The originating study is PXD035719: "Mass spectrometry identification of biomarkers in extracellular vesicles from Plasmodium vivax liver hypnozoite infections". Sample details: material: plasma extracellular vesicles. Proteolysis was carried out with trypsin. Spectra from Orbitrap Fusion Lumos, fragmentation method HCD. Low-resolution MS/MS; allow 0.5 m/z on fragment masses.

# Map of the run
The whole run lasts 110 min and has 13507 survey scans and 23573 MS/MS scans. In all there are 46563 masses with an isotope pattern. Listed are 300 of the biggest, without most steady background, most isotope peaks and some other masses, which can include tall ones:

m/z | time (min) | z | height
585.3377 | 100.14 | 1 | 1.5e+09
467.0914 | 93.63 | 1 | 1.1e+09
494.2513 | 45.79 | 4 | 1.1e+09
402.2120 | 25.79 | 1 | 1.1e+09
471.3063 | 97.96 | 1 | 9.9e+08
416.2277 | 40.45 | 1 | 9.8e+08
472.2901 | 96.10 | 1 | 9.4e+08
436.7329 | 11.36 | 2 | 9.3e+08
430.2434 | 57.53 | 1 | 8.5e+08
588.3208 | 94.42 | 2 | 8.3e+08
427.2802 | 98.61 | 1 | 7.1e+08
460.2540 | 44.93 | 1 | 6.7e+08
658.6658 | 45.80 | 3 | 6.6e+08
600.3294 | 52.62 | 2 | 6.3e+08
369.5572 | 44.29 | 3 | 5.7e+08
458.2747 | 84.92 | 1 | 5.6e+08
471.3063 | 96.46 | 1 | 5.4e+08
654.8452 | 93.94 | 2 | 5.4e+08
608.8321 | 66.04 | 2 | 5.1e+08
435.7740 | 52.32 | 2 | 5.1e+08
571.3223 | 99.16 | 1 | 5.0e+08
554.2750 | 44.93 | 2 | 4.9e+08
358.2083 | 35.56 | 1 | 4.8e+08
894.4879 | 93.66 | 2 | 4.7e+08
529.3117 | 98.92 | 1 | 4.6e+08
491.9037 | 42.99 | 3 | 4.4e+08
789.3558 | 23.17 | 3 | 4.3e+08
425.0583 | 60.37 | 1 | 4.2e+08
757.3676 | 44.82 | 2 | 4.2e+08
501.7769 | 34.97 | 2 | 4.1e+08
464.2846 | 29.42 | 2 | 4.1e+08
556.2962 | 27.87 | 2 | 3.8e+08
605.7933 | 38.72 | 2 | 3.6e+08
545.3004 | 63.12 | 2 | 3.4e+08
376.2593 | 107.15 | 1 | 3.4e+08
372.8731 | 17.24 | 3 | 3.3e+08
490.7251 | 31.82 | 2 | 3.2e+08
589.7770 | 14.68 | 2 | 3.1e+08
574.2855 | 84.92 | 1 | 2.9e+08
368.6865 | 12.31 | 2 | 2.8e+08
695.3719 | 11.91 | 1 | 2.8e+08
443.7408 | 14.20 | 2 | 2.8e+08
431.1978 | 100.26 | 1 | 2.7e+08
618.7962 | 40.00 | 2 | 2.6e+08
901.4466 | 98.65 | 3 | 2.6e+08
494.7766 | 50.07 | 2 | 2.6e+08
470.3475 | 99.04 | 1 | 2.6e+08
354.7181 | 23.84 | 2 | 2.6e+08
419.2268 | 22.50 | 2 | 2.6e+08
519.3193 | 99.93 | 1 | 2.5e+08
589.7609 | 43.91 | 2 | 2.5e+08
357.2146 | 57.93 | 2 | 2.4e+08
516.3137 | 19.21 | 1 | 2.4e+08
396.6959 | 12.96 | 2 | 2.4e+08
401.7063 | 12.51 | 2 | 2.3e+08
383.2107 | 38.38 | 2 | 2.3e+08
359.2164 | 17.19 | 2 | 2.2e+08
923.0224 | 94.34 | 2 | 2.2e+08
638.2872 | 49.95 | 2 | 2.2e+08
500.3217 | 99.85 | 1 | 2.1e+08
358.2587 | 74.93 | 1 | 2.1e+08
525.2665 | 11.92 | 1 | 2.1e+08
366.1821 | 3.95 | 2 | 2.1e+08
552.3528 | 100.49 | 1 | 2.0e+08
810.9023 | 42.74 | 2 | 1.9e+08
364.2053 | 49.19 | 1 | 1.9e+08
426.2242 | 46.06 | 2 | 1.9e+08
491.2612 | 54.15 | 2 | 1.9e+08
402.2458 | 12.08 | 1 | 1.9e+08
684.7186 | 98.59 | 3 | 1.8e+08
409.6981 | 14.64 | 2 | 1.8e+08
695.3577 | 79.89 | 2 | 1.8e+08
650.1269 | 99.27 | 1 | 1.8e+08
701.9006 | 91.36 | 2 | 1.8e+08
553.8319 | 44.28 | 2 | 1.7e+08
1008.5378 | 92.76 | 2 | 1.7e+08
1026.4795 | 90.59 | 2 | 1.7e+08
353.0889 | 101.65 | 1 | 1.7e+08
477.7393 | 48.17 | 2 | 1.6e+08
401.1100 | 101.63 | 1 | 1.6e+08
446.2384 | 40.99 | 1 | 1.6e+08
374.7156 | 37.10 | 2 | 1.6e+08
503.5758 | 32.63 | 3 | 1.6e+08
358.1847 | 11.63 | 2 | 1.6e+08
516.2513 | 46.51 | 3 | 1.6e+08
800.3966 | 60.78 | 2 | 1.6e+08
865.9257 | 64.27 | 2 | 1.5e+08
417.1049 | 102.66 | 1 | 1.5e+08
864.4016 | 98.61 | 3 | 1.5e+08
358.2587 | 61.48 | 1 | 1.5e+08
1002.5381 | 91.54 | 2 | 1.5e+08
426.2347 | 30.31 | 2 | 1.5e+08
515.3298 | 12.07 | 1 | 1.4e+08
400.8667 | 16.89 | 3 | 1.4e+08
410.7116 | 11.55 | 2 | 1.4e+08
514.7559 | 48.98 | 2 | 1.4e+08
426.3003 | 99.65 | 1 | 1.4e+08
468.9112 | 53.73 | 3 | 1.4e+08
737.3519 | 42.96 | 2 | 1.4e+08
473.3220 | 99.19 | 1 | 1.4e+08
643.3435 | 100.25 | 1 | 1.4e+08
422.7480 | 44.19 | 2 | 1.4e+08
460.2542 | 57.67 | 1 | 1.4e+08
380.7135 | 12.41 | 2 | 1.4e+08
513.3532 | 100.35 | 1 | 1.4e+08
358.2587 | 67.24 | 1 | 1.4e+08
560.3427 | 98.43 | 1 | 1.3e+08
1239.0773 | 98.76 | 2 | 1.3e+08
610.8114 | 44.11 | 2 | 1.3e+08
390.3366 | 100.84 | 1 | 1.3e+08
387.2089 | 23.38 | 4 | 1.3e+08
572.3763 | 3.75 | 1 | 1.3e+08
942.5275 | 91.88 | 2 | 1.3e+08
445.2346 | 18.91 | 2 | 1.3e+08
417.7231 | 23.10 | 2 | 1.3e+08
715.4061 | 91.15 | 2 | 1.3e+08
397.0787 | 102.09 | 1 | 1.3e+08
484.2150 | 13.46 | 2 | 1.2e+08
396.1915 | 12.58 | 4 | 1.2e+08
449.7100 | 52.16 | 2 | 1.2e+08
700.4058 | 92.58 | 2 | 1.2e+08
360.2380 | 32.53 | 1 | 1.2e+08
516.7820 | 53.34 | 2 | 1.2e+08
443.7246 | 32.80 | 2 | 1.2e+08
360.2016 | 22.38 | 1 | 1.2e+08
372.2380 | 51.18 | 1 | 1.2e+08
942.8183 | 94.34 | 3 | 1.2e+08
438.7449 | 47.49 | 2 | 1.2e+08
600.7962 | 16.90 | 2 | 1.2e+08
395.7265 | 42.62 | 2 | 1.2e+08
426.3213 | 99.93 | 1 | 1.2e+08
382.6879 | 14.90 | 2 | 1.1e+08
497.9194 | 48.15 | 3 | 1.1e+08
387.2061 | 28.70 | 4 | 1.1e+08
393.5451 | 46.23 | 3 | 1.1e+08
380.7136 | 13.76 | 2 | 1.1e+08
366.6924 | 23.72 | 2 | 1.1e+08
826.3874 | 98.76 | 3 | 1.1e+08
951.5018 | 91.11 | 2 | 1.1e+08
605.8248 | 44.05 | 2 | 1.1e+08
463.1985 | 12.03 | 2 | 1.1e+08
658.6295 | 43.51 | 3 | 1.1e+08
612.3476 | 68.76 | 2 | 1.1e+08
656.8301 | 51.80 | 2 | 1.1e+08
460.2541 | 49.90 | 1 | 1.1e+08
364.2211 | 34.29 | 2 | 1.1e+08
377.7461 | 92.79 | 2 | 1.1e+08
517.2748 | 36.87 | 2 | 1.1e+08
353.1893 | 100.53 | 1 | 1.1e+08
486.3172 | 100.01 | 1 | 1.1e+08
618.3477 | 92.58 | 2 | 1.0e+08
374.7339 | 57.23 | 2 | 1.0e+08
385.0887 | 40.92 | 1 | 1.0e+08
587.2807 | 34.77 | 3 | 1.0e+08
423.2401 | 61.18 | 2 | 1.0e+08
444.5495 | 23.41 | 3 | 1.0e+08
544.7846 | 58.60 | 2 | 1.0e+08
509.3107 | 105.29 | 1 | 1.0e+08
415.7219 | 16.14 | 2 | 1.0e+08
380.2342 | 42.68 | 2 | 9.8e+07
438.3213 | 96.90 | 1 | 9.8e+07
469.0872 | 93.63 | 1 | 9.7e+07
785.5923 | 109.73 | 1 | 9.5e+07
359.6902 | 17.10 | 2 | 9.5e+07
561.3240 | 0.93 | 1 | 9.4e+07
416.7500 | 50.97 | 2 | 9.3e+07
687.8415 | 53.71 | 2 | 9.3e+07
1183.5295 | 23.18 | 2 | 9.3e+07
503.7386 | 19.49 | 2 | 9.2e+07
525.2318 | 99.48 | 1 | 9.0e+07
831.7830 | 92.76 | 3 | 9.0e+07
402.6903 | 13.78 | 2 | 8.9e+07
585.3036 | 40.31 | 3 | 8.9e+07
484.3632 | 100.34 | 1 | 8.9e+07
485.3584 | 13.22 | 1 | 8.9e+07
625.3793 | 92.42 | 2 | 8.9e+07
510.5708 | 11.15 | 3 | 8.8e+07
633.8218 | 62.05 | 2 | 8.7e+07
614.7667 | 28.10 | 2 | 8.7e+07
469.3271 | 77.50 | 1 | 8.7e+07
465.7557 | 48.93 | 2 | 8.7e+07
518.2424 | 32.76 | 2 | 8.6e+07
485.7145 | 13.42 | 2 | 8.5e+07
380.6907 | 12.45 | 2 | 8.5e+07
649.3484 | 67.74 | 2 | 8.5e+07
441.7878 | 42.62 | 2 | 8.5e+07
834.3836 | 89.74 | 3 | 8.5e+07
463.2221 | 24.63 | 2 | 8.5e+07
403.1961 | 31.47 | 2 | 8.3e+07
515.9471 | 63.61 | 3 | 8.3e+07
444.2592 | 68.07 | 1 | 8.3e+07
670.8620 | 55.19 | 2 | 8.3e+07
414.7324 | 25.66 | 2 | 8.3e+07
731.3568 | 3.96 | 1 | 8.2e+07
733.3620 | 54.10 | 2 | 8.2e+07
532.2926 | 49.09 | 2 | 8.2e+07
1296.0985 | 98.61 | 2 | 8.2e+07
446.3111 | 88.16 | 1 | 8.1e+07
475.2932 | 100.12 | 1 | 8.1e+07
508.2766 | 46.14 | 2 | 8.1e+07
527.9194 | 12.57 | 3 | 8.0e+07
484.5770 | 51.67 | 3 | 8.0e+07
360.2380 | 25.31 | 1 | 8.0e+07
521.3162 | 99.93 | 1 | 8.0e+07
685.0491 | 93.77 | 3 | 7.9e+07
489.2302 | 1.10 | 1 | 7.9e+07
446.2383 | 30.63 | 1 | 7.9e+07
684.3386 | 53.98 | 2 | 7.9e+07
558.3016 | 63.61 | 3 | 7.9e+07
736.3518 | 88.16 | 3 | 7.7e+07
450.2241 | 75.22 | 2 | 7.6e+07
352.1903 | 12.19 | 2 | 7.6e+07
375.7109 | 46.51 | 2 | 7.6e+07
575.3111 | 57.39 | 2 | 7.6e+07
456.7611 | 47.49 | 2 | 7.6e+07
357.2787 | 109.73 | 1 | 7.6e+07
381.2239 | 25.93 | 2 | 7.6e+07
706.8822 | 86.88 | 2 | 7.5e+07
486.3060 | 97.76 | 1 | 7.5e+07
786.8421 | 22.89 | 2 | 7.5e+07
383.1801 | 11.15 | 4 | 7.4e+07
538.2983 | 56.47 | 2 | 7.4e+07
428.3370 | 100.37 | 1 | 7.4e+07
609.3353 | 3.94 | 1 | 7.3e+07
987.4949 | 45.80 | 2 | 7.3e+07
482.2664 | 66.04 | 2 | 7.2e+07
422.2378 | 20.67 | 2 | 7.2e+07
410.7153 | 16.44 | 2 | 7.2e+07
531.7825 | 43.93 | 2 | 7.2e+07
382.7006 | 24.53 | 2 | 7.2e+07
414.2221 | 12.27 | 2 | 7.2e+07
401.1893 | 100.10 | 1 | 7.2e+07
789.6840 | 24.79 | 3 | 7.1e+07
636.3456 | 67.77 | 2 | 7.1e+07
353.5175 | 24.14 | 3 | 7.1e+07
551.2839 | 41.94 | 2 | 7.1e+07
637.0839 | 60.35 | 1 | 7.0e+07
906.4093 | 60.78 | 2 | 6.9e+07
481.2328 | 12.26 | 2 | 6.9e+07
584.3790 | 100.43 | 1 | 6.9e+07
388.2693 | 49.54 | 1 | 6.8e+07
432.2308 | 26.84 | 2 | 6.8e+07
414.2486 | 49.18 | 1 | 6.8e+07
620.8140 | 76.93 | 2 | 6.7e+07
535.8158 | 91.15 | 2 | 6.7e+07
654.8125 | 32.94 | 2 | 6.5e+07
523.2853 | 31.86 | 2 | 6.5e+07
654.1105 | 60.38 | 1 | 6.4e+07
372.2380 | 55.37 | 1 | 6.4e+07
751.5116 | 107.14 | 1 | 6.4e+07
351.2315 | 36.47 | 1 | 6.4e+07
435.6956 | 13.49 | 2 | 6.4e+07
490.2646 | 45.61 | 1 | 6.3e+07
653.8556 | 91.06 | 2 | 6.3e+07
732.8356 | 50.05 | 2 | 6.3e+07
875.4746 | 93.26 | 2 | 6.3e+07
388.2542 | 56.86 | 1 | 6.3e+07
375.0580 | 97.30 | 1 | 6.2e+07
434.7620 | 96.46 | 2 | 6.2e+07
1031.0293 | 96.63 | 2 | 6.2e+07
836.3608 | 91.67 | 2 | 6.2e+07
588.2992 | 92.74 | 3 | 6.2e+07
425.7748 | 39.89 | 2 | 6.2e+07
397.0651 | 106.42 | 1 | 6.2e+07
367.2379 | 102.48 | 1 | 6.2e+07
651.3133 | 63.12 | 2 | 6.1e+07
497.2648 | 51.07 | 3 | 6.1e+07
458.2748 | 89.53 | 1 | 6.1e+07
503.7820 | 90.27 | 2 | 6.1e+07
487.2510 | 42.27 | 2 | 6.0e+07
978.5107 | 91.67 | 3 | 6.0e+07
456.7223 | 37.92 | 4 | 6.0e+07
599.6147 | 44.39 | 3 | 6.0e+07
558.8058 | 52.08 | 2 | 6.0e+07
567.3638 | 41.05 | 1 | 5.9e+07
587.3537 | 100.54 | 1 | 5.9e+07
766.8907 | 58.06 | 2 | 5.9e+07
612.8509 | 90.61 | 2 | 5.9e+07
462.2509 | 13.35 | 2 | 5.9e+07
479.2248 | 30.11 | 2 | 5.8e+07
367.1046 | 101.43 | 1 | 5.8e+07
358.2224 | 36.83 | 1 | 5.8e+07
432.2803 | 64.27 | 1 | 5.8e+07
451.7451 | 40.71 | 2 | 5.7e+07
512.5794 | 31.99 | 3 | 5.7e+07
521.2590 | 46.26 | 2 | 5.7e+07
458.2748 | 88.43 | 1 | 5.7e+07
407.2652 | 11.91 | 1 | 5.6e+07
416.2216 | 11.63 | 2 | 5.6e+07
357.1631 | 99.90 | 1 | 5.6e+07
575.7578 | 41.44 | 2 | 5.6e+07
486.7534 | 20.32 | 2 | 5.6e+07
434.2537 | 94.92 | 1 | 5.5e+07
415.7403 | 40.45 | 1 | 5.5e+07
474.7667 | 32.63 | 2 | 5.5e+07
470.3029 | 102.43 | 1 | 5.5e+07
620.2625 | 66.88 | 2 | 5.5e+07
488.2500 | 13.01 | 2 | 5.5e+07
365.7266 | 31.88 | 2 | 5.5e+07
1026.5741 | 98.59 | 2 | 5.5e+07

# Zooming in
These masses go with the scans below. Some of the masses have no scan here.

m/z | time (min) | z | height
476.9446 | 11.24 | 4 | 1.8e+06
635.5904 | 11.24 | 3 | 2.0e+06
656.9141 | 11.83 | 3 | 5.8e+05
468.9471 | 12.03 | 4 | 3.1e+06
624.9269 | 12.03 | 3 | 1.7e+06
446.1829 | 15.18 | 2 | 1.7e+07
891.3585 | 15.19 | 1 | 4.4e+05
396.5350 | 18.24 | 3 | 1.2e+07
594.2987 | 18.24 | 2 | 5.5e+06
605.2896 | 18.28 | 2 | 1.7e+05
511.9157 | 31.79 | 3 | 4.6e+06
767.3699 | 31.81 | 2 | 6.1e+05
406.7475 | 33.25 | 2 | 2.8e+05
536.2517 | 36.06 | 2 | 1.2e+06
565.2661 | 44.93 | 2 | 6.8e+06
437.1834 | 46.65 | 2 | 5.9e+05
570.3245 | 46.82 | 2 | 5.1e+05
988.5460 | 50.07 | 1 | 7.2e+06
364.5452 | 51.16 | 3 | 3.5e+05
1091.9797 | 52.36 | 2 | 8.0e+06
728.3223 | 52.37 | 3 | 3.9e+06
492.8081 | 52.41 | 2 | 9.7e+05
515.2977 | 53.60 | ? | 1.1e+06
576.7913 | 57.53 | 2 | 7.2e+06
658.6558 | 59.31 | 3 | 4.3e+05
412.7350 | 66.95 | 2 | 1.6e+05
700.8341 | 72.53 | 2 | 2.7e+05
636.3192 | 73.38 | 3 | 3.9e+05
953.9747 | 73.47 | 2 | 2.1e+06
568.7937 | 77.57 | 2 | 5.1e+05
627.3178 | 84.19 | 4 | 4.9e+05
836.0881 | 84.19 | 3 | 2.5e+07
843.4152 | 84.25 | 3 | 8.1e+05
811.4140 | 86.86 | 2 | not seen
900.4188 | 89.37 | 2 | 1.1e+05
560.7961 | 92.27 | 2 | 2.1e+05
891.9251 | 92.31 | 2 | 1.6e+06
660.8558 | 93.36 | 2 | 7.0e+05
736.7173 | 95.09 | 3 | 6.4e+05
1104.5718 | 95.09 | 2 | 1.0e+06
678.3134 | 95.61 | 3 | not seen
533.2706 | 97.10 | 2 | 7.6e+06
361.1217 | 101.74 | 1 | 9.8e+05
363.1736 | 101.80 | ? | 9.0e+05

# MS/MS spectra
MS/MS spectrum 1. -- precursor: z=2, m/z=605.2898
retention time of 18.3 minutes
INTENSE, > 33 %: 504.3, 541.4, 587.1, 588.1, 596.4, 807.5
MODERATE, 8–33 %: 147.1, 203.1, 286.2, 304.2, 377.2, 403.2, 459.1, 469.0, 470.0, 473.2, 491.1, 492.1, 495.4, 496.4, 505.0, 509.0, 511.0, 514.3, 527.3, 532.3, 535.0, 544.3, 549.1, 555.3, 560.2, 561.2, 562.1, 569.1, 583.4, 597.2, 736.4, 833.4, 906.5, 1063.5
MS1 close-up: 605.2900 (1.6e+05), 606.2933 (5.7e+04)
Candidates, best first: unidentified

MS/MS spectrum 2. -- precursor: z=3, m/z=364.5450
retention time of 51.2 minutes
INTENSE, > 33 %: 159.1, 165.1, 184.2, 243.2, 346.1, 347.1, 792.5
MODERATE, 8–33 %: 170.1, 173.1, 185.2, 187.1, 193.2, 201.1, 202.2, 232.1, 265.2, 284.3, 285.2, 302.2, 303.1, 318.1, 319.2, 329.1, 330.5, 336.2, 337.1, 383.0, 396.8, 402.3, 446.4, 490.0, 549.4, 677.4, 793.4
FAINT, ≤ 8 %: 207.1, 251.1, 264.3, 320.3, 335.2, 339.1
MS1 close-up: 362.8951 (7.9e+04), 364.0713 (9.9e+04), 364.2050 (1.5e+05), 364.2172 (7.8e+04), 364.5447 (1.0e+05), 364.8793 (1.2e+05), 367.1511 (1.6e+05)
Candidates, best first:
1. LSVDQFVRK [confident]
Ions assigned: a2+ 173.1, y4+++ 184.2, b2+ 201.1, y6+++ 265.2, y5++ 339.1, b6++ 346.1, y6++ 396.8, y3+ 402.3, y7++ 446.4, y8++ 490.0, y4+ 549.4, y5+ 677.4, y6+ 792.5, y6+ isotope 793.4

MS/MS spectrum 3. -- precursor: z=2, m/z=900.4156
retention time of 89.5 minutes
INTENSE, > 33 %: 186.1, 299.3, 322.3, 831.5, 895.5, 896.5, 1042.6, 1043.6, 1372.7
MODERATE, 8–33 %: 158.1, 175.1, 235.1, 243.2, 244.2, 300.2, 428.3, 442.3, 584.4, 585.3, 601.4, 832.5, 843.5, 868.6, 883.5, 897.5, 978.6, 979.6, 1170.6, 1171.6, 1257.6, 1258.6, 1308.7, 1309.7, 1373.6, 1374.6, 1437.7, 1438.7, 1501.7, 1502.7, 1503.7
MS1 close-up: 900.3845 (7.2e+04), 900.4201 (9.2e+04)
Candidates, best first:
1. NALEN[Deamidated]SQFPTIM[Oxidation]DFR [tentative]
2. NALENSQ[Deamidated]FPTIM[Oxidation]DFR [doubtful]
The fragments leave the site open.
Ions assigned, assuming the first: a2+ or y1-NH3+ 158.1, y1+ 175.1, b2+ 186.1, b3+ 299.3, y2+ 322.3, b4+ 428.3, y4+ 584.4, y14++ 843.5, y7+ 895.5, y7+ isotope 896.5, y8+ 1042.6, y9+ 1170.6, y10+ 1257.6, y11+ 1372.7, y11+ isotope 1373.6, y12+ 1501.7, y12+ isotope 1502.7

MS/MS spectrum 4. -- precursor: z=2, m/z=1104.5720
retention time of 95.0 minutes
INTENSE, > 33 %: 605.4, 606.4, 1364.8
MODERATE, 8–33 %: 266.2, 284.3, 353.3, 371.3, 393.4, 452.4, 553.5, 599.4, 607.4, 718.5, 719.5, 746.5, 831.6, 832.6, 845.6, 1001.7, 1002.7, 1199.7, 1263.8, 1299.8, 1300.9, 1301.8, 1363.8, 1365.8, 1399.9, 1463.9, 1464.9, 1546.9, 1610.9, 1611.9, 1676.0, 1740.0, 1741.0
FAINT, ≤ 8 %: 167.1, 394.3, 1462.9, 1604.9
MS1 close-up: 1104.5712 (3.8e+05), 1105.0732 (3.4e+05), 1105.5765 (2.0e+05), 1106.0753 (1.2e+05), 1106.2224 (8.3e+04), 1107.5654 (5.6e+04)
Candidates, best first:
1. PSVSVEFVTNM[Oxidation]GIIIPDFAR [confident]
Ions assigned: b2-H2O+ 167.1, b3-H2O+ 266.2, b3+ 284.3, b4-H2O+ 353.3, b4+ 371.3, y3+ 393.4, y3+ isotope 394.3, b5-H2O+ 452.4, b6+ 599.4, y5+ 605.4, y5+ isotope 606.4, y6+ 718.5, b7+ 746.5, y7+ 831.6, b8+ 845.6, y9+ 1001.7, y12+ 1363.8

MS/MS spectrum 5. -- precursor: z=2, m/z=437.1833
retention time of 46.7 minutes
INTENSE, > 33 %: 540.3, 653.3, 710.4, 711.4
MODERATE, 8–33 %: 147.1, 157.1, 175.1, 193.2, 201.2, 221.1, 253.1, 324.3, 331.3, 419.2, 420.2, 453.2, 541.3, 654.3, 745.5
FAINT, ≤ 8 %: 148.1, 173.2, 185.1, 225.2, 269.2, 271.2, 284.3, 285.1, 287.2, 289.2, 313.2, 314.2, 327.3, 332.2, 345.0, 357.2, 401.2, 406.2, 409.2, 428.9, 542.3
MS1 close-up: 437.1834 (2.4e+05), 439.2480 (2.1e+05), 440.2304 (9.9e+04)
Candidates, best first:
1. YGLSC[+45.9877]ER [fairly confident]
Ions assigned: y1-H2O+ 157.1, y1+ 175.1, a2+ 193.2, b2+ 221.1, y2-NH3+ 287.2, y5++ 327.3, y3+ 453.2, y4+ 540.3, y4+ isotope 541.3, y5+ 653.3, y5+ isotope 654.3, y6+ 710.4, y6+ isotope 711.4

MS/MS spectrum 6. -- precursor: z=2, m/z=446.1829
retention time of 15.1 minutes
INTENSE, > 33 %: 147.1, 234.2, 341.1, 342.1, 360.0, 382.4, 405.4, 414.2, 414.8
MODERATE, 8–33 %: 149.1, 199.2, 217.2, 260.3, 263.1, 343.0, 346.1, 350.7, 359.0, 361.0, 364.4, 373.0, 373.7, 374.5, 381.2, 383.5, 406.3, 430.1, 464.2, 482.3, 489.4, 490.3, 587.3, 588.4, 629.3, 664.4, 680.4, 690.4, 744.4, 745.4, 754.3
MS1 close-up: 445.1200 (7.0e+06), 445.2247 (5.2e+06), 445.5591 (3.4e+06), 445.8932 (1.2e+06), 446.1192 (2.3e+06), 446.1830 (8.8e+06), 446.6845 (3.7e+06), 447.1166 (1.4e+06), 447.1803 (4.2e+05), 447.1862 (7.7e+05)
Candidates, best first:
1. M[Oxidation]DM[Oxidation]TFSK [confident]
Ions assigned: y1+ 147.1, y2+ 234.2, b2+ 263.1, y3+ 381.2, y4-H2O+ 464.2, y4+ 482.3, y5+ 629.3, y6+ 744.4, y6+ isotope 745.4

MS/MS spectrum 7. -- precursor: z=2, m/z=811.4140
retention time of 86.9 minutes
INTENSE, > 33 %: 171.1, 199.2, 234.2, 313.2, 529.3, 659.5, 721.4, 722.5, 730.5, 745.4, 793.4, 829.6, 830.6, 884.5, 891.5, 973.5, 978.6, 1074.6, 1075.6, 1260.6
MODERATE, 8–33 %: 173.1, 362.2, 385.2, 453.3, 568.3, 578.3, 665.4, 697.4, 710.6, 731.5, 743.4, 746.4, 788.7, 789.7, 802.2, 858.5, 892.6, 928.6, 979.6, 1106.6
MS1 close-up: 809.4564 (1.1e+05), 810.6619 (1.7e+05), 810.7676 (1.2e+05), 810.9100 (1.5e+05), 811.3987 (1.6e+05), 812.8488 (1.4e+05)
Candidates, best first:
1. VVYWTDISEPSIGR [confident]
Ions assigned: a2+ 171.1, b2+ 199.2, b3+ 362.2, y5+ 529.3, y7+ 745.4, y7+ isotope 746.4, precursor-H2O++ 802.2, y8+ 858.5, y9+ 973.5, y10+ 1074.6, y10+ isotope 1075.6, y11+ 1260.6

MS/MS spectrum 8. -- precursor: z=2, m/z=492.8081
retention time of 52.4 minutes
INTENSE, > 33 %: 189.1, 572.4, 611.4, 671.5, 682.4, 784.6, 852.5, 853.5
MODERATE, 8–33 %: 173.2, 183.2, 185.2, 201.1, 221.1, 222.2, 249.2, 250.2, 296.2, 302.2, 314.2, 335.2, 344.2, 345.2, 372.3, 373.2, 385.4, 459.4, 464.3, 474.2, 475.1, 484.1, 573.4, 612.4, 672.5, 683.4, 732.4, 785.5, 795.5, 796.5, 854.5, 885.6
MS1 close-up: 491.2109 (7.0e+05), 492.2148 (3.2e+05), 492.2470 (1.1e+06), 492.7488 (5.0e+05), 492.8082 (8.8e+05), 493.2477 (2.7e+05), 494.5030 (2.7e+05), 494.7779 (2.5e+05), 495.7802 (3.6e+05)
Candidates, best first:
1. VTLVLSPQK [confident]
Ions assigned: a2+ 173.2, b2-H2O+ 183.2, b2+ 201.1, b3-H2O+ 296.2, b3+ 314.2, y3+ 372.3, y3+ isotope 373.2, y4+ 459.4, precursor-H2O++ 484.1, y5+ 572.4, y5+ isotope 573.4, y6+ 671.5, y6+ isotope 672.5, y7+ 784.6, y7+ isotope 785.5, y8+ 885.6

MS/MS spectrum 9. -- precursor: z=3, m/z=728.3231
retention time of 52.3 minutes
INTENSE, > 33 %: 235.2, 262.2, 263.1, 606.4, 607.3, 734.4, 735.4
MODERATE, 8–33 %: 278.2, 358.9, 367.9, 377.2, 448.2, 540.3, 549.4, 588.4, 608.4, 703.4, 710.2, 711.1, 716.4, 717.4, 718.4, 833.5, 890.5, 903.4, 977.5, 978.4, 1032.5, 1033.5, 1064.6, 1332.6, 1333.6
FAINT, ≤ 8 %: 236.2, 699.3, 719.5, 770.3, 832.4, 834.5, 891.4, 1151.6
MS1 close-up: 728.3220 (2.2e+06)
Candidates, best first:
1. YVYNYEAESSSGVQGTADSR [confident]
Ions assigned: a2+ 235.2, y2+ 262.2, y7++ 367.9, y3+ 377.2, y4+ 448.2, b4+ 540.3, y5+ 549.4, y6-H2O+ 588.4, y6+ 606.4, y6+ isotope 607.3, b5+ 703.4, y7-H2O+ or b13-H2O++ 716.4, y7-NH3+ 717.4, y7-NH3+ isotope 718.4, y7+ 734.4, y7+ isotope 735.4, b6+ 832.4, y8+ 833.5, y8+ isotope 834.5, y9+ 890.5, y9+ isotope 891.4, b7+ 903.4, y10+ 977.5, y10+ isotope 978.4, b8+ 1032.5, y11+ 1064.6, y12+ 1151.6, b12-H2O+ 1332.6, b12-H2O+ isotope 1333.6

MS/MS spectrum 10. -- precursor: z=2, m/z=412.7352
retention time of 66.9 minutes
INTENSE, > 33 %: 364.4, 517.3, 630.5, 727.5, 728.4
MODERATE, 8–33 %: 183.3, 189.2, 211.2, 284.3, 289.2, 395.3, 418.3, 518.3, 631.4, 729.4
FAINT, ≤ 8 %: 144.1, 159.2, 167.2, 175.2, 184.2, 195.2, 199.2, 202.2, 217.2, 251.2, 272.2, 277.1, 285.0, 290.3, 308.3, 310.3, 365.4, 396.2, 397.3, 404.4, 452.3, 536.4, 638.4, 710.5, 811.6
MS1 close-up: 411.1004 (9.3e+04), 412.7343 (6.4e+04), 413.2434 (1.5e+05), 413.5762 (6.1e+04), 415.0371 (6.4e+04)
Candidates, best first:
1. PPLVENR [confident]
Ions assigned: a2+ 167.2, y1+ 175.2, b2+ 195.2, y2-NH3+ 272.2, y2+ 289.2, b3+ 308.3, y6++ 364.4, y3+ 418.3, y4+ 517.3, b5+ 536.4, y5+ 630.5, y5+ isotope 631.4, y6-NH3+ 710.5, y6+ 727.5, y6+ isotope 728.4

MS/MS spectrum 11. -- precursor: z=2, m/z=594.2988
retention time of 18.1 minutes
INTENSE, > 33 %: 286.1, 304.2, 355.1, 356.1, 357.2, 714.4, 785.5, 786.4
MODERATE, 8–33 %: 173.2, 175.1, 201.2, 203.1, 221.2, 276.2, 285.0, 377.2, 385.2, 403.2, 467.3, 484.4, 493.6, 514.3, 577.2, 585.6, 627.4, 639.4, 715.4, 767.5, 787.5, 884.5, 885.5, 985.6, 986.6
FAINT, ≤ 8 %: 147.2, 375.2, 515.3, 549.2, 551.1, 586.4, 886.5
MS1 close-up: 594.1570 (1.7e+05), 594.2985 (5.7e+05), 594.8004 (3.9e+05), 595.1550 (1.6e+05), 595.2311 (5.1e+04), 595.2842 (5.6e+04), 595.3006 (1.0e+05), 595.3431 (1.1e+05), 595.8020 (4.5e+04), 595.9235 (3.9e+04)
Candidates, best first:
1. SDTVASLHTEK [confident]
Ions assigned: y1+ 147.2, a2+ 175.1, b2+ 203.1, y2+ or a3+ 276.2, b3-H2O+ 286.1, b3+ 304.2, a4+ 375.2, y3+ 377.2, b4-H2O+ 385.2, b4+ 403.2, y9-H2O++ 484.4, y9++ 493.6, y4+ 514.3, y4+ isotope 515.3, y10++ 551.1, precursor-H2O++ 585.6, y5+ 627.4, y6+ 714.4, y6+ isotope 715.4, y7-H2O+ 767.5, y7+ 785.5, y7+ isotope 786.4, y8+ 884.5, y8+ isotope 885.5, y9+ 985.6, y9+ isotope 986.6

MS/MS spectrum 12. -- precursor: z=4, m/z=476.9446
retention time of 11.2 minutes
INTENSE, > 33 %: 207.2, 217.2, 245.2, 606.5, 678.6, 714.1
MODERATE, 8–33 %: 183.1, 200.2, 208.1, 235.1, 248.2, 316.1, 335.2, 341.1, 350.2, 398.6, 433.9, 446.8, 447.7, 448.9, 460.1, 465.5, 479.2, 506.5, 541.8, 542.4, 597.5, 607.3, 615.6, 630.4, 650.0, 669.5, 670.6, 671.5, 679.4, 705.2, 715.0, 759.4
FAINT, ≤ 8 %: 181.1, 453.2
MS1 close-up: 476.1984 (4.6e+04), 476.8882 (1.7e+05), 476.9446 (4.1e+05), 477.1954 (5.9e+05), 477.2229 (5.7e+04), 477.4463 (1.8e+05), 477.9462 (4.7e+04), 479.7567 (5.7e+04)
Candidates, best first:
1. M[Dioxidation]ADEAGSEADHEGTHSTK [fairly confident]
Ions assigned: a2+ 207.2, b2-H2O+ 217.2, b2+ 235.1, y2+ 248.2, y3+ 335.2, b3+ 350.2, y12+++ 433.9, y8++ 448.9, b4+ 479.2, y9++ 506.5, y10++ 541.8, y11++ 606.5, y6+ 630.4, y12++ 650.0, y13++ 678.6, y14++ 714.1, y7+ 759.4

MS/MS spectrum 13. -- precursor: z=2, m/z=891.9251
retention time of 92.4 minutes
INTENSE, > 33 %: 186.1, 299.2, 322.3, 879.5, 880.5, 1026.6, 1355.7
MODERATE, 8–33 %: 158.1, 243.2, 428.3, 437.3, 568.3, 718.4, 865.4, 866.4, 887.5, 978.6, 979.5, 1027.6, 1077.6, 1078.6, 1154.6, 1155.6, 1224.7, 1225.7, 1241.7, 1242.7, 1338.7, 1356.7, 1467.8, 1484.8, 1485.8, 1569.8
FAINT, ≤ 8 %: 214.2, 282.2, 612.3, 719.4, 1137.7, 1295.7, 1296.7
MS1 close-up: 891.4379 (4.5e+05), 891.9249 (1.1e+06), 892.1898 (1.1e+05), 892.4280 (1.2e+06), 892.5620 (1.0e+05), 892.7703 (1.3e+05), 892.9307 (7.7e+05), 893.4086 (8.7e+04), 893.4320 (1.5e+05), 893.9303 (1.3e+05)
Candidates, best first:
1. NALENSQFPTIMDFR [confident]
Ions assigned: a2+ or y1-NH3+ 158.1, b2+ 186.1, b3-NH3+ 282.2, b3+ 299.2, y2+ 322.3, b4+ 428.3, y3+ 437.3, y4+ 568.3, b6-NH3+ 612.3, y7+ 879.5, y7+ isotope 880.5, b8-NH3+ 887.5, y8+ 1026.6, y8+ isotope 1027.6, y9-NH3+ 1137.7, y9+ 1154.6, y9+ isotope 1155.6, y10-NH3+ 1224.7, y10-NH3+ isotope 1225.7, y10+ 1241.7, y10+ isotope 1242.7, y11-NH3+ 1338.7, y11+ 1355.7, y11+ isotope 1356.7, y12-NH3+ 1467.8, y12+ 1484.8, y12+ isotope 1485.8

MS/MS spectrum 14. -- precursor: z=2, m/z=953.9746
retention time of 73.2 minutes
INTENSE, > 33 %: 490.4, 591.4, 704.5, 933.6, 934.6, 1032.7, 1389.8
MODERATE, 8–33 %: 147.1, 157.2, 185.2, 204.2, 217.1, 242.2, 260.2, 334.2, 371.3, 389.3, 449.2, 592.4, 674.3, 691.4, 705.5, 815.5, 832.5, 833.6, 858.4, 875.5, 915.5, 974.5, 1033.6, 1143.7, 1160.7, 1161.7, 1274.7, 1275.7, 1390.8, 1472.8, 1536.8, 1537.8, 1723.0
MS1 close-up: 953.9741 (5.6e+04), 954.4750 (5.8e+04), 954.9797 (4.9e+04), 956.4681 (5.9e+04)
Candidates, best first:
1. AIGEM[Oxidation]DNQVTQLTTELK [confident]
Ions assigned: y1+ 147.1, a2+ 157.2, b2+ 185.2, b3+ 242.2, y2+ 260.2, b4+ 371.3, y3+ 389.3, y4+ 490.4, y5+ 591.4, y5+ isotope 592.4, y6+ 704.5, y6+ isotope 705.5, y7-NH3+ 815.5, y7+ 832.5, b8-NH3+ 858.4, b8+ 875.5, y8-H2O+ 915.5, y8+ 933.6, y8+ isotope 934.6, b9+ 974.5, y9+ 1032.7, y9+ isotope 1033.6, y10-NH3+ 1143.7, y10+ 1160.7, y10+ isotope 1161.7, y11+ 1274.7, y11+ isotope 1275.7, y12+ 1389.8, y12+ isotope 1390.8, y13+ 1536.8, y13+ isotope 1537.8, y15+ 1723.0

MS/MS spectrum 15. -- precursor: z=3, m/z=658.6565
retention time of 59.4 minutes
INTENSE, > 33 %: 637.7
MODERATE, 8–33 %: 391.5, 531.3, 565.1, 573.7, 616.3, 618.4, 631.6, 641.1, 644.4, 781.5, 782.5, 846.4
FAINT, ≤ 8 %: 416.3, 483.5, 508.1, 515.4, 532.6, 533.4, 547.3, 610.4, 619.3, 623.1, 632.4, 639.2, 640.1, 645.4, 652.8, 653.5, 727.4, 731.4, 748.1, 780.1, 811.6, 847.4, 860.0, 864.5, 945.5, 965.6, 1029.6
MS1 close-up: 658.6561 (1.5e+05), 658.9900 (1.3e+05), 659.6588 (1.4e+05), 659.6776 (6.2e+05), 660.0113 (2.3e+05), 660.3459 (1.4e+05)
Candidates, best first:
1. RQM[Oxidation]DAIDVTM[Oxidation]HLDQLR [confident]
Ions assigned: y6++ 391.5, y3+ 416.3, y4+ 531.3, b4+ 547.3, y9++ 565.1, b5+ 618.4, b5+ isotope 619.3, y5+ 644.4, y5+ isotope 645.4, b6+ 731.4, b13++ 780.1, y6+ 781.5, b7+ 846.4, b7+ isotope 847.4, b8+ 945.5, y8+ 1029.6

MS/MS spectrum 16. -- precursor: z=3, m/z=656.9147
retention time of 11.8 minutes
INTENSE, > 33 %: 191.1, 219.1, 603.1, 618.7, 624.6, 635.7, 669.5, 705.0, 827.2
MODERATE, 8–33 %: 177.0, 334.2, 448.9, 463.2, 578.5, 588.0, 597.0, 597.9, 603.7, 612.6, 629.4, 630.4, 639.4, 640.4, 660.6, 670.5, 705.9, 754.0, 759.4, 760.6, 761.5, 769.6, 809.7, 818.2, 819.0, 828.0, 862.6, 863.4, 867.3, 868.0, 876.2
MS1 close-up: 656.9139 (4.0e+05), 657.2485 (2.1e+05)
Against scan 12, the neutral mass is about 63.97 Da heavier. Shared peaks include scan 12's y6+, y7+ and y8++.
Candidates, best first:
1. M[Oxidation]ADEAGS[Phospho]EADHEGTHSTK [leaning]
2. M[Oxidation]ADEAGSEADHEGTHS[Phospho]TK [doubtful]
The fragments leave the site open.
Ions assigned, assuming the first: a2+ 191.1, b2+ 219.1, b3+ 334.2, y8++ 448.9, b4+ 463.2, precursor-H3PO4+++ 624.6, y6+ 630.4, y13-H3PO4++ 669.5, y14-H3PO4++ 705.0, y14++ 754.0, y7+ 759.4, y15-H3PO4++ 769.6, b15++ or y15++ 818.2, y16-H3PO4++ 827.2, y17-H3PO4++ or b17-H3PO4++ 862.6, y16++ 876.2

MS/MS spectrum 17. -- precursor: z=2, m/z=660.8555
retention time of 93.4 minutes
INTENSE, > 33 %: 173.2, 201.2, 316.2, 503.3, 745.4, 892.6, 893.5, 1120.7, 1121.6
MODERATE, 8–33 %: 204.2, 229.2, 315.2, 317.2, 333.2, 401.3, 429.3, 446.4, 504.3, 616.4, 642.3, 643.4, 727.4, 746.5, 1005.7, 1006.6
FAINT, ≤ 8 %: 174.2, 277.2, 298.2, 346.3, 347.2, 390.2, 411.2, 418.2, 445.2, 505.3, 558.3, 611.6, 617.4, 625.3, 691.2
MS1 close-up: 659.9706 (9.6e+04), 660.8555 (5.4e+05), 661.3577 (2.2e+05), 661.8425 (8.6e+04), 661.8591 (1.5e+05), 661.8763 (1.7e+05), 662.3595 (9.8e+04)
Candidates, best first:
1. SLDLFEIGLEGK [confident]
Ions assigned: a2+ 173.2, b2+ 201.2, y2+ 204.2, b3-H2O+ 298.2, y3-H2O+ 315.2, b3+ 316.2, y3+ 333.2, a4+ 401.3, b4-H2O+ 411.2, b4+ 429.3, y4+ 446.4, y5+ 503.3, y5+ isotope 504.3, b5-H2O+ 558.3, y6+ 616.4, y7-H2O+ 727.4, y7+ 745.4, y7+ isotope 746.5, y8+ 892.6, y8+ isotope 893.5, y9+ 1005.7, y9+ isotope 1006.6, y10+ 1120.7, y10+ isotope 1121.6

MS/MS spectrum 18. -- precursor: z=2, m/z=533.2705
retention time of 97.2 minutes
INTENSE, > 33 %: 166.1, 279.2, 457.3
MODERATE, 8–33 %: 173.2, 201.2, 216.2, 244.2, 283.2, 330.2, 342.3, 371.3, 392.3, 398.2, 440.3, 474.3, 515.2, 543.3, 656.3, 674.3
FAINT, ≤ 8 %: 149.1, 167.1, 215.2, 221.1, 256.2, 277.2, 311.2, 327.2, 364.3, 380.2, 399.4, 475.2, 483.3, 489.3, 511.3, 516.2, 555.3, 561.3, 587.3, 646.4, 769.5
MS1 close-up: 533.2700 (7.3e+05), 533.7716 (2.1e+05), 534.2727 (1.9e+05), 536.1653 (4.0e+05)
Candidates, best first:
1. LSFYYLIM[Oxidation] [confident]
Ions assigned: y1-NH3+ 149.1, y1+ 166.1, a2+ 173.2, b2+ 201.2, y2+ 279.2, b3-H2O+ 330.2, y3+ 392.3, a4+ 483.3, b4+ 511.3, y4+ 555.3, a5+ 646.4, b5-H2O+ 656.3, b5+ 674.3, b6-H2O+ 769.5

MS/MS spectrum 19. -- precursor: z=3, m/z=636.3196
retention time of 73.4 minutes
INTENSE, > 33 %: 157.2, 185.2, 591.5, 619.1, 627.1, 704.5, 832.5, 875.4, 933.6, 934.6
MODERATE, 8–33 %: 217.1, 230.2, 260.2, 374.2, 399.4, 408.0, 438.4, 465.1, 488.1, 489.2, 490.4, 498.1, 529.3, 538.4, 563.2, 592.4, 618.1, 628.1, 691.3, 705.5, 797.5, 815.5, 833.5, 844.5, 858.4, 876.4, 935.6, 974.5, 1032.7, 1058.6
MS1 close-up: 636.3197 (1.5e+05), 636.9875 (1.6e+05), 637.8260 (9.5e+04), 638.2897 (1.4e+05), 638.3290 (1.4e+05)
Same neutral mass as scan 14, in a different charge state and at about the same time. Recurring here: that scan's b9+, y2+, y4+, y5+, y6+, y7+, y8+ and y9+.
Candidates, best first:
1. AIGEM[Oxidation]DNQVTQLTTELK [confident]
Ions assigned: a2+ 157.2, b2+ 185.2, y2+ 260.2, b8++ 438.4, b9++ 488.1, y4+ 490.4, b10-H2O++ 529.3, b10++ 538.4, y5+ 591.5, y5+ isotope 592.4, y6+ 704.5, y6+ isotope 705.5, y7-NH3+ or b15-H2O++ 815.5, y7+ 832.5, b8+ 875.4, b8+ isotope 876.4, y8+ 933.6, y8+ isotope 934.6, b9+ 974.5, y9+ 1032.7, b10-NH3+ 1058.6

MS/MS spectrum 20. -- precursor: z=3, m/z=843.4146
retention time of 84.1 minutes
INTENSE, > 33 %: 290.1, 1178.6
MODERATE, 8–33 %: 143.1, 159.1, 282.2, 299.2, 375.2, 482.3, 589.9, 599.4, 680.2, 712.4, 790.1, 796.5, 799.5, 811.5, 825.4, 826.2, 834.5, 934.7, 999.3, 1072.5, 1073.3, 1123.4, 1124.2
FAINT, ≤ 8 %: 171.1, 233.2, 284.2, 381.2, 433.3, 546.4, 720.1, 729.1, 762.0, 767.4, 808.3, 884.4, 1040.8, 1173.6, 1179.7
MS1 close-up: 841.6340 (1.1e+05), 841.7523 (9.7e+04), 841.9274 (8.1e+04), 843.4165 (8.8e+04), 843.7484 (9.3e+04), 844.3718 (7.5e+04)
Candidates, best first: not identified

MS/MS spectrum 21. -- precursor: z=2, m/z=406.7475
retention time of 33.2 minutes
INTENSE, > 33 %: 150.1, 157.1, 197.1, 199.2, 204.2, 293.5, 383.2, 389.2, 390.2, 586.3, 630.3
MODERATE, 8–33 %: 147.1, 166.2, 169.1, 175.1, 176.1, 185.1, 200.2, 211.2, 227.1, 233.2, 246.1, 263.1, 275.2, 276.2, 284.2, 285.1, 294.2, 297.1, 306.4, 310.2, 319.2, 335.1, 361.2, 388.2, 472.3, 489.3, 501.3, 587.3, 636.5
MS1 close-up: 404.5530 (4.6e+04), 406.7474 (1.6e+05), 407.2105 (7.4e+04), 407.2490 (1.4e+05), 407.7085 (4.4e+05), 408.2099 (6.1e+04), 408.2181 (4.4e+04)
Candidates, best first:
1. ILPVADGK [confident]
Ions assigned: y1+ 147.1, a2+ 199.2, y2+ 204.2, b2+ 227.1, y3+ 319.2, y4+ 390.2, y5+ 489.3, y6+ 586.3, y6+ isotope 587.3

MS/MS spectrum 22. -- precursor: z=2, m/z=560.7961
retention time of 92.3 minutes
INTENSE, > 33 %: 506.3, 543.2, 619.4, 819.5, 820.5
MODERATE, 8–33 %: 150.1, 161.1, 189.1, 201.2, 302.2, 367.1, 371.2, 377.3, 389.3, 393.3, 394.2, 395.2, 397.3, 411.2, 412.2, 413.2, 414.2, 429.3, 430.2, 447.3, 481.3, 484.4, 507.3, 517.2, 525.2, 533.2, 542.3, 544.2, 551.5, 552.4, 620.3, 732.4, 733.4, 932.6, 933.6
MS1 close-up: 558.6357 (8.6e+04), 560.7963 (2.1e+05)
Candidates, best first:
1. GMISLLEAMR [confident]
Ions assigned: a2+ 161.1, b2+ 189.1, b3+ 302.2, b4-H2O+ 371.2, y3+ 377.3, b4+ 389.3, b5-H2O+ 484.4, y4+ 506.3, y4+ isotope 507.3, y5+ 619.4, y5+ isotope 620.3, y6+ 732.4, y6+ isotope 733.4, y7+ 819.5, y7+ isotope 820.5, y8+ 932.6, y8+ isotope 933.6

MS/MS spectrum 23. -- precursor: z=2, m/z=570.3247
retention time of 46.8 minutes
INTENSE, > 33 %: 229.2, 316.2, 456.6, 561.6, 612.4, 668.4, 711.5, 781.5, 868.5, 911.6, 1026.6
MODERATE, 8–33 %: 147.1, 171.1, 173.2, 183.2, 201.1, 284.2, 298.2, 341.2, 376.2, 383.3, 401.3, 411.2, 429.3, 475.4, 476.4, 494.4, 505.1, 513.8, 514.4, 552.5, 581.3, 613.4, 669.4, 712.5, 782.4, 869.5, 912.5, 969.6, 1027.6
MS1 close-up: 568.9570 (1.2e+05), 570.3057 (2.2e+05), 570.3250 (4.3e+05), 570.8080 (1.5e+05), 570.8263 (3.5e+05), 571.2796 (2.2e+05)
Candidates, best first:
1. LDSIVHVTQK [confident]
Ions assigned: y1+ 147.1, a2+ 201.1, b2+ 229.2, b3-H2O+ 298.2, b3+ 316.2, y3+ 376.2, a4+ 401.3, b4-H2O+ 411.2, b4+ 429.3, y8++ 456.6, y4+ 475.4, y9-H2O++ 505.1, y9++ 513.8, precursor-H2O++ 561.6, y5+ 612.4, y5+ isotope 613.4, y6+ 711.5, y6+ isotope 712.5, y8+ 911.6, y8+ isotope 912.5, y9+ 1026.6, y9+ isotope 1027.6

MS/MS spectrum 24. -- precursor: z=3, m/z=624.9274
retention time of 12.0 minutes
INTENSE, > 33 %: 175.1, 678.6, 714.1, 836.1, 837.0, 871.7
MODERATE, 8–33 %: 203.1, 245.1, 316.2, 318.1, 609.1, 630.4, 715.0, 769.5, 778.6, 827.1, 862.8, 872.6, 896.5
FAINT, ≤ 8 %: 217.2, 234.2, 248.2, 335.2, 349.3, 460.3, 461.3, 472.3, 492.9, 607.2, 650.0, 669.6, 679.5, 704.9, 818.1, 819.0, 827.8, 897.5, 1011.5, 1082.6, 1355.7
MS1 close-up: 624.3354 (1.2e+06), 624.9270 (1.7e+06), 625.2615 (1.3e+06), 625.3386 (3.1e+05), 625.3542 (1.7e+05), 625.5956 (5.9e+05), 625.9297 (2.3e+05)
Compared with scan 12, the neutral mass is about 31.99 Da lighter. Recurring here: scan 12's y2+, y3+, y6+, y12++, y13++ and y14++. Moved by the same mass: scan 12's b2+ to 203.1, b3+ to 318.1.
Candidates, best first:
1. MADEAGSEADHEGTHSTK [confident]
Ions assigned: a2+ 175.1, b2+ 203.1, y2+ 248.2, b3+ 318.1, y3+ 335.2, y4+ 472.3, y6+ 630.4, y12++ 650.0, y13-H2O++ 669.6, y13++ 678.6, y14-H2O++ 704.9, y14++ 714.1, y15-H2O++ 769.5, y15++ 778.6, y16-H2O++ 827.1, y16++ 836.1, y17-NH3++ or y17-H2O++ 862.8, y17++ 871.7, y8+ 896.5, y8+ isotope 897.5, y9+ 1011.5, y10+ 1082.6, y13+ 1355.7

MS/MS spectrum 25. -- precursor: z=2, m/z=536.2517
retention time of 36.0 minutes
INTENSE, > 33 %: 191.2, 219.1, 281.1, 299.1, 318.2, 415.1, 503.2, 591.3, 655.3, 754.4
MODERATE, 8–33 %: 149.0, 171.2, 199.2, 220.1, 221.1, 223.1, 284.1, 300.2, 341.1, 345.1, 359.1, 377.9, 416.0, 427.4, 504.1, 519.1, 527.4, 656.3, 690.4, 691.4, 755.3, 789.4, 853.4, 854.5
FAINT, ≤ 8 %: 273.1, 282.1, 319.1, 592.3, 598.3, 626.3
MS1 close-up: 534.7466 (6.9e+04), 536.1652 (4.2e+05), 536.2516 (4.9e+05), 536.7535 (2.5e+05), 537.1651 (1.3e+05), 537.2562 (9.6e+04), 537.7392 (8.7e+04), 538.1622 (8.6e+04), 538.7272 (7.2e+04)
Candidates, best first:
1. AFVVGM[Oxidation]M[Oxidation]ER [confident]
Ions assigned: a2+ 191.2, b2+ 219.1, b3+ 318.2, y6++ 377.9, y7++ 427.4, precursor-H2O++ 527.4, y4+ 598.3, y5+ 655.3, y5+ isotope 656.3, y6+ 754.4, y6+ isotope 755.3, y7+ 853.4, y7+ isotope 854.5

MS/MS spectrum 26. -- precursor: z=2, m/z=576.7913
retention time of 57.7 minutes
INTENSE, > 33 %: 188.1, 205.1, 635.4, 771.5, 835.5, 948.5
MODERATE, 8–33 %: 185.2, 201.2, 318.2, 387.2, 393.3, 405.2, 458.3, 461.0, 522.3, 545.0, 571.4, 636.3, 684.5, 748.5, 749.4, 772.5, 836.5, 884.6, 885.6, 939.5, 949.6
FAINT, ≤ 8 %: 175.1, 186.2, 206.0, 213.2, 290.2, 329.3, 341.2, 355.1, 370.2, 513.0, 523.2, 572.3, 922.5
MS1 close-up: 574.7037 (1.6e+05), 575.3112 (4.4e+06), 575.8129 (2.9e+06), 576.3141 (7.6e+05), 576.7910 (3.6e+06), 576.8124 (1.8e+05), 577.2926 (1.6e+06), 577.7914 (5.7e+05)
Candidates, best first:
1. GM[Oxidation]ISLLEAM[Oxidation]R [confident]
Ions assigned: y1+ 175.1, b2+ 205.1, a3+ 290.2, b3+ 318.2, b4-H2O+ 387.2, y3+ 393.3, b4+ 405.2, y4+ 522.3, y4+ isotope 523.2, y5+ 635.4, y5+ isotope 636.3, y6+ 748.5, y6+ isotope 749.4, y7+ 835.5, y7+ isotope 836.5, y8+ 948.5, y8+ isotope 949.6

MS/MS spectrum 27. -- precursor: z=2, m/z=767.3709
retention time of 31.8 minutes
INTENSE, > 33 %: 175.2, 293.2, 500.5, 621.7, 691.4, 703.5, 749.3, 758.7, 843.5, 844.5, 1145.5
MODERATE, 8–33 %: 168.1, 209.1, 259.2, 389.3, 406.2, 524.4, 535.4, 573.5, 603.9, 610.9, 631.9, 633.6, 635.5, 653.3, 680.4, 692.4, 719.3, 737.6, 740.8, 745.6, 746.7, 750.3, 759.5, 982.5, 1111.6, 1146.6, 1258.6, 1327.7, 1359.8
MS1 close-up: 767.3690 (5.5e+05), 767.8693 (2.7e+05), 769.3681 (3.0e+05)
Candidates, best first:
1. M[Dioxidation]ELERPGGNEITR [fairly confident]
Ions assigned: y1+ 175.2, y2-NH3+ 259.2, b2+ 293.2, y3+ 389.3, b3+ 406.2, y9++ 500.5, b4+ 535.4, b10++ 573.5, y11++ 621.7, b12++ 680.4, b5+ 691.4, b5+ isotope 692.4, y7+ 746.7, precursor-H2O++ 758.7, y8+ 843.5, y8+ isotope 844.5, y10-NH3+ 1111.6, b10+ 1145.5, b10+ isotope 1146.6, b11+ 1258.6, b12+ 1359.8

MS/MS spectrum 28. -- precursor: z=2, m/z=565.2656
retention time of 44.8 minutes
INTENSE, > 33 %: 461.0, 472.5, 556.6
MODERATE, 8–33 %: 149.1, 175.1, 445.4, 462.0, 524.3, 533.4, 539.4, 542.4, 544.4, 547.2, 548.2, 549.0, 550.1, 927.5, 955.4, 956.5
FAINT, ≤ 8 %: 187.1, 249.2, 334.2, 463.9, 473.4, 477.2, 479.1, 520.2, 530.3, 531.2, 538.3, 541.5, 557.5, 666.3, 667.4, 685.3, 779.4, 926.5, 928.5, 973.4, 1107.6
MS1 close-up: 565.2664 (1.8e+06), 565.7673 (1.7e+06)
Candidates, best first: unidentified

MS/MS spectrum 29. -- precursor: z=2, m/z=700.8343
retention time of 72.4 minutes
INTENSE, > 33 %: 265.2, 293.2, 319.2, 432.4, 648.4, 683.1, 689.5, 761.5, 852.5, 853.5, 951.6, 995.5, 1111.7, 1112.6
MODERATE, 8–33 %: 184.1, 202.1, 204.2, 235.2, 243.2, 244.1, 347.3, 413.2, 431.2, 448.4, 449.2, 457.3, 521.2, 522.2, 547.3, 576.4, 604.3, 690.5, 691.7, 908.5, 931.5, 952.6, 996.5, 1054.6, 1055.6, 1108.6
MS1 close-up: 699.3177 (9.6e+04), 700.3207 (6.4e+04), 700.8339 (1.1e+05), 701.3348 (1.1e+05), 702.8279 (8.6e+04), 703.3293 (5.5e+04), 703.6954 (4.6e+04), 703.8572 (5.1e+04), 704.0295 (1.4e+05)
Candidates, best first:
1. EYLSM[Oxidation]LTDIN[Deamidated]GK [confident]
Ions assigned: y2+ 204.2, a2+ 265.2, b2+ 293.2, y3+ 319.2, y4+ 432.4, y5+ 547.3, y6+ 648.4, y7+ 761.5, y8+ 908.5, y9+ 995.5, y9+ isotope 996.5, a9+ 1054.6, y10+ 1108.6

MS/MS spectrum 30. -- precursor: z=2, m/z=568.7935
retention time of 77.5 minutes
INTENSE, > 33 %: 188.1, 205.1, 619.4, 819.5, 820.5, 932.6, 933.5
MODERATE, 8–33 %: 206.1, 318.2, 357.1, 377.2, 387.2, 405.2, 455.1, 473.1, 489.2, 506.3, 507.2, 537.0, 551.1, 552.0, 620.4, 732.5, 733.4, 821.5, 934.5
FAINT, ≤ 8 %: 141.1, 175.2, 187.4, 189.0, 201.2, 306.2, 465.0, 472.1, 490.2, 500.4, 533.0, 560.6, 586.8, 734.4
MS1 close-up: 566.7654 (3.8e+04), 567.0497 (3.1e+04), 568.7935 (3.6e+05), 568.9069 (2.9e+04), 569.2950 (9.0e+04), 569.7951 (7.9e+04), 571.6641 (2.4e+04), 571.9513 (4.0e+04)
Compared with scan 26, this peptide measures about 16.00 Da lighter. Shared peaks include that scan's b2+, b3+, b4+ and y1+. Moved by the same mass: scan 26's y3+ to 377.2, y4+ to 506.3, y5+ to 619.4, y6+ to 732.5, y7+ to 819.5.
Candidates, best first:
1. GM[Oxidation]ISLLEAMR [confident]
Ions assigned: y1+ 175.2, b2+ 205.1, y2+ 306.2, b3+ 318.2, y3+ 377.2, b4-H2O+ 387.2, b4+ 405.2, y4-NH3+ 489.2, b5-H2O+ 500.4, y4+ 506.3, y4+ isotope 507.2, y5+ 619.4, y5+ isotope 620.4, y6+ 732.5, y6+ isotope 733.4, y7+ 819.5, y7+ isotope 820.5, y8+ 932.6, y8+ isotope 933.5

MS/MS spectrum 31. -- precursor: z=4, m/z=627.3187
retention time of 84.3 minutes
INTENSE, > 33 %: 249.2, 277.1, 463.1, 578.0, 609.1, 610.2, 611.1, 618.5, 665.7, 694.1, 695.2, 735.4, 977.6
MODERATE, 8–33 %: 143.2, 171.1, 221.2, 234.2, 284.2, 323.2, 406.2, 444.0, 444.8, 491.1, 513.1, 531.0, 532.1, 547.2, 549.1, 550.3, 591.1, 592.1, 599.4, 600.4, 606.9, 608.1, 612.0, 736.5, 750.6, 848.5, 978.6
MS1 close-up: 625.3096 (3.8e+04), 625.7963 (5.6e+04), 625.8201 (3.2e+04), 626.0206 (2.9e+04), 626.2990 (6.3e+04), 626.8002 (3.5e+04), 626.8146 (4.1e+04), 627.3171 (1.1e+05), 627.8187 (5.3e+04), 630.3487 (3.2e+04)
Candidates, best first:
1. GLLTFETSSALGPQM[Oxidation]SATVHLDSK [fairly confident]
Ions assigned: a2+ 143.2, b2+ 171.1, y2+ 234.2, b3+ 284.2, y12+++ 444.0, y13+++ 463.1, y5+ 599.4, y12++ 665.7, y13++ 694.1, y14++ 750.6

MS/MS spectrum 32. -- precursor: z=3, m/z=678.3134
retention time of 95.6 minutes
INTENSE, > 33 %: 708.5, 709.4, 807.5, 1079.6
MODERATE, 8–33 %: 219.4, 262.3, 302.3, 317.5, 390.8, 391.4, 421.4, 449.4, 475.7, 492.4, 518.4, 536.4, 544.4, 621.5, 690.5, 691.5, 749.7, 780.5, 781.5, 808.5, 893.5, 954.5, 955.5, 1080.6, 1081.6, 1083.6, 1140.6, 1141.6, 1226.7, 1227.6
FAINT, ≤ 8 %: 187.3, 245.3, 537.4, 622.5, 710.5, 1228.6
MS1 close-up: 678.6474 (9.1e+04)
Candidates, best first:
1. PGFFSPM[Oxidation]LGEFVSETESR [fairly confident]
2. PGFFSP[Oxidation]MLGEFVSETESR [doubtful]
The fragments leave the site open.
Ions assigned, assuming the first: y3-H2O++ 187.3, y2-NH3+ 245.3, y2+ 262.3, b3+ 302.3, b6++ 317.5, b7++ 390.8, y3+ 391.4, a4+ 421.4, b4+ 449.4, b9++ 475.7, y4+ 492.4, b5-H2O+ 518.4, b5+ 536.4, b5+ isotope 537.4, y5+ 621.5, y5+ isotope 622.5, y6-H2O+ 690.5, y6+ 708.5, y6+ isotope 709.4, y13++ 749.7, b7+ 780.5, b7+ isotope 781.5, y7+ 807.5, y7+ isotope 808.5, b8+ 893.5, y8+ 954.5, y8+ isotope 955.5, b10+ 1079.6, b10+ isotope 1080.6, y9+ 1083.6, y10+ 1140.6, y10+ isotope 1141.6, b11+ 1226.7, b11+ isotope 1227.6

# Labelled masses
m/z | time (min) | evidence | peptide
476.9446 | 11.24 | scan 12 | M[Dioxidation]ADEAGSEADHEGTHSTK
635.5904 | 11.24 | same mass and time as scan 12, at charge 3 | M[Dioxidation]ADEAGSEADHEGTHSTK
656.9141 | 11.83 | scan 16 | M[Oxidation]ADEAGS[Phospho]EADHEGTHSTK (uncertain)
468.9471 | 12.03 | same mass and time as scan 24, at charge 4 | MADEAGSEADHEGTHSTK
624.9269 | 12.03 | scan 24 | MADEAGSEADHEGTHSTK
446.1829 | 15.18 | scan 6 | M[Oxidation]DM[Oxidation]TFSK
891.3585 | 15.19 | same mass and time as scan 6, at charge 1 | M[Oxidation]DM[Oxidation]TFSK
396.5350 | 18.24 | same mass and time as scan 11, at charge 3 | SDTVASLHTEK
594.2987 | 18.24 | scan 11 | SDTVASLHTEK
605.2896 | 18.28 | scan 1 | unknown
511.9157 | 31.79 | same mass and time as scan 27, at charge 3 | M[Dioxidation]ELERPGGNEITR
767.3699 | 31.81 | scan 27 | M[Dioxidation]ELERPGGNEITR
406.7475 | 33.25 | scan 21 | ILPVADGK
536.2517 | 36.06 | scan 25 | AFVVGM[Oxidation]M[Oxidation]ER
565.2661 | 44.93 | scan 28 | unknown
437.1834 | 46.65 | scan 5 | YGLSC[+45.9877]ER
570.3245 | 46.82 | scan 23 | LDSIVHVTQK
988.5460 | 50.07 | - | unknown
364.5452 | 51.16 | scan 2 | LSVDQFVRK
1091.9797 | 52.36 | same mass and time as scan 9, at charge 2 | YVYNYEAESSSGVQGTADSR
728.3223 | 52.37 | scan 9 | YVYNYEAESSSGVQGTADSR
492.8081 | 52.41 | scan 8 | VTLVLSPQK
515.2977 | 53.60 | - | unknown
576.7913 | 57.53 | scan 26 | GM[Oxidation]ISLLEAM[Oxidation]R
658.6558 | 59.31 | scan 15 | RQM[Oxidation]DAIDVTM[Oxidation]HLDQLR
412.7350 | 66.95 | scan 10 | PPLVENR
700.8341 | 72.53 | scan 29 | EYLSM[Oxidation]LTDIN[Deamidated]GK
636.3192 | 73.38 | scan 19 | AIGEM[Oxidation]DNQVTQLTTELK
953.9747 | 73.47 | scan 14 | AIGEM[Oxidation]DNQVTQLTTELK
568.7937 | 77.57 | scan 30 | GM[Oxidation]ISLLEAMR
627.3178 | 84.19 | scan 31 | GLLTFETSSALGPQM[Oxidation]SATVHLDSK
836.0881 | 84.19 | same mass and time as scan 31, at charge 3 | GLLTFETSSALGPQM[Oxidation]SATVHLDSK
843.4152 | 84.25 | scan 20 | unknown
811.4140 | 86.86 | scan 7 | VVYWTDISEPSIGR
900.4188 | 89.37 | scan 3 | NALEN[Deamidated]SQFPTIM[Oxidation]DFR (site uncertain)
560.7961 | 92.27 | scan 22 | GMISLLEAMR
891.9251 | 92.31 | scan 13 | NALENSQFPTIMDFR
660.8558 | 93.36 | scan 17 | SLDLFEIGLEGK
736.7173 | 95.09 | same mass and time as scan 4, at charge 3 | PSVSVEFVTNM[Oxidation]GIIIPDFAR
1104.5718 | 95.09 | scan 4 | PSVSVEFVTNM[Oxidation]GIIIPDFAR
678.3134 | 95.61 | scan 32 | PGFFSPM[Oxidation]LGEFVSETESR (site uncertain)
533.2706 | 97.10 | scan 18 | LSFYYLIM[Oxidation]
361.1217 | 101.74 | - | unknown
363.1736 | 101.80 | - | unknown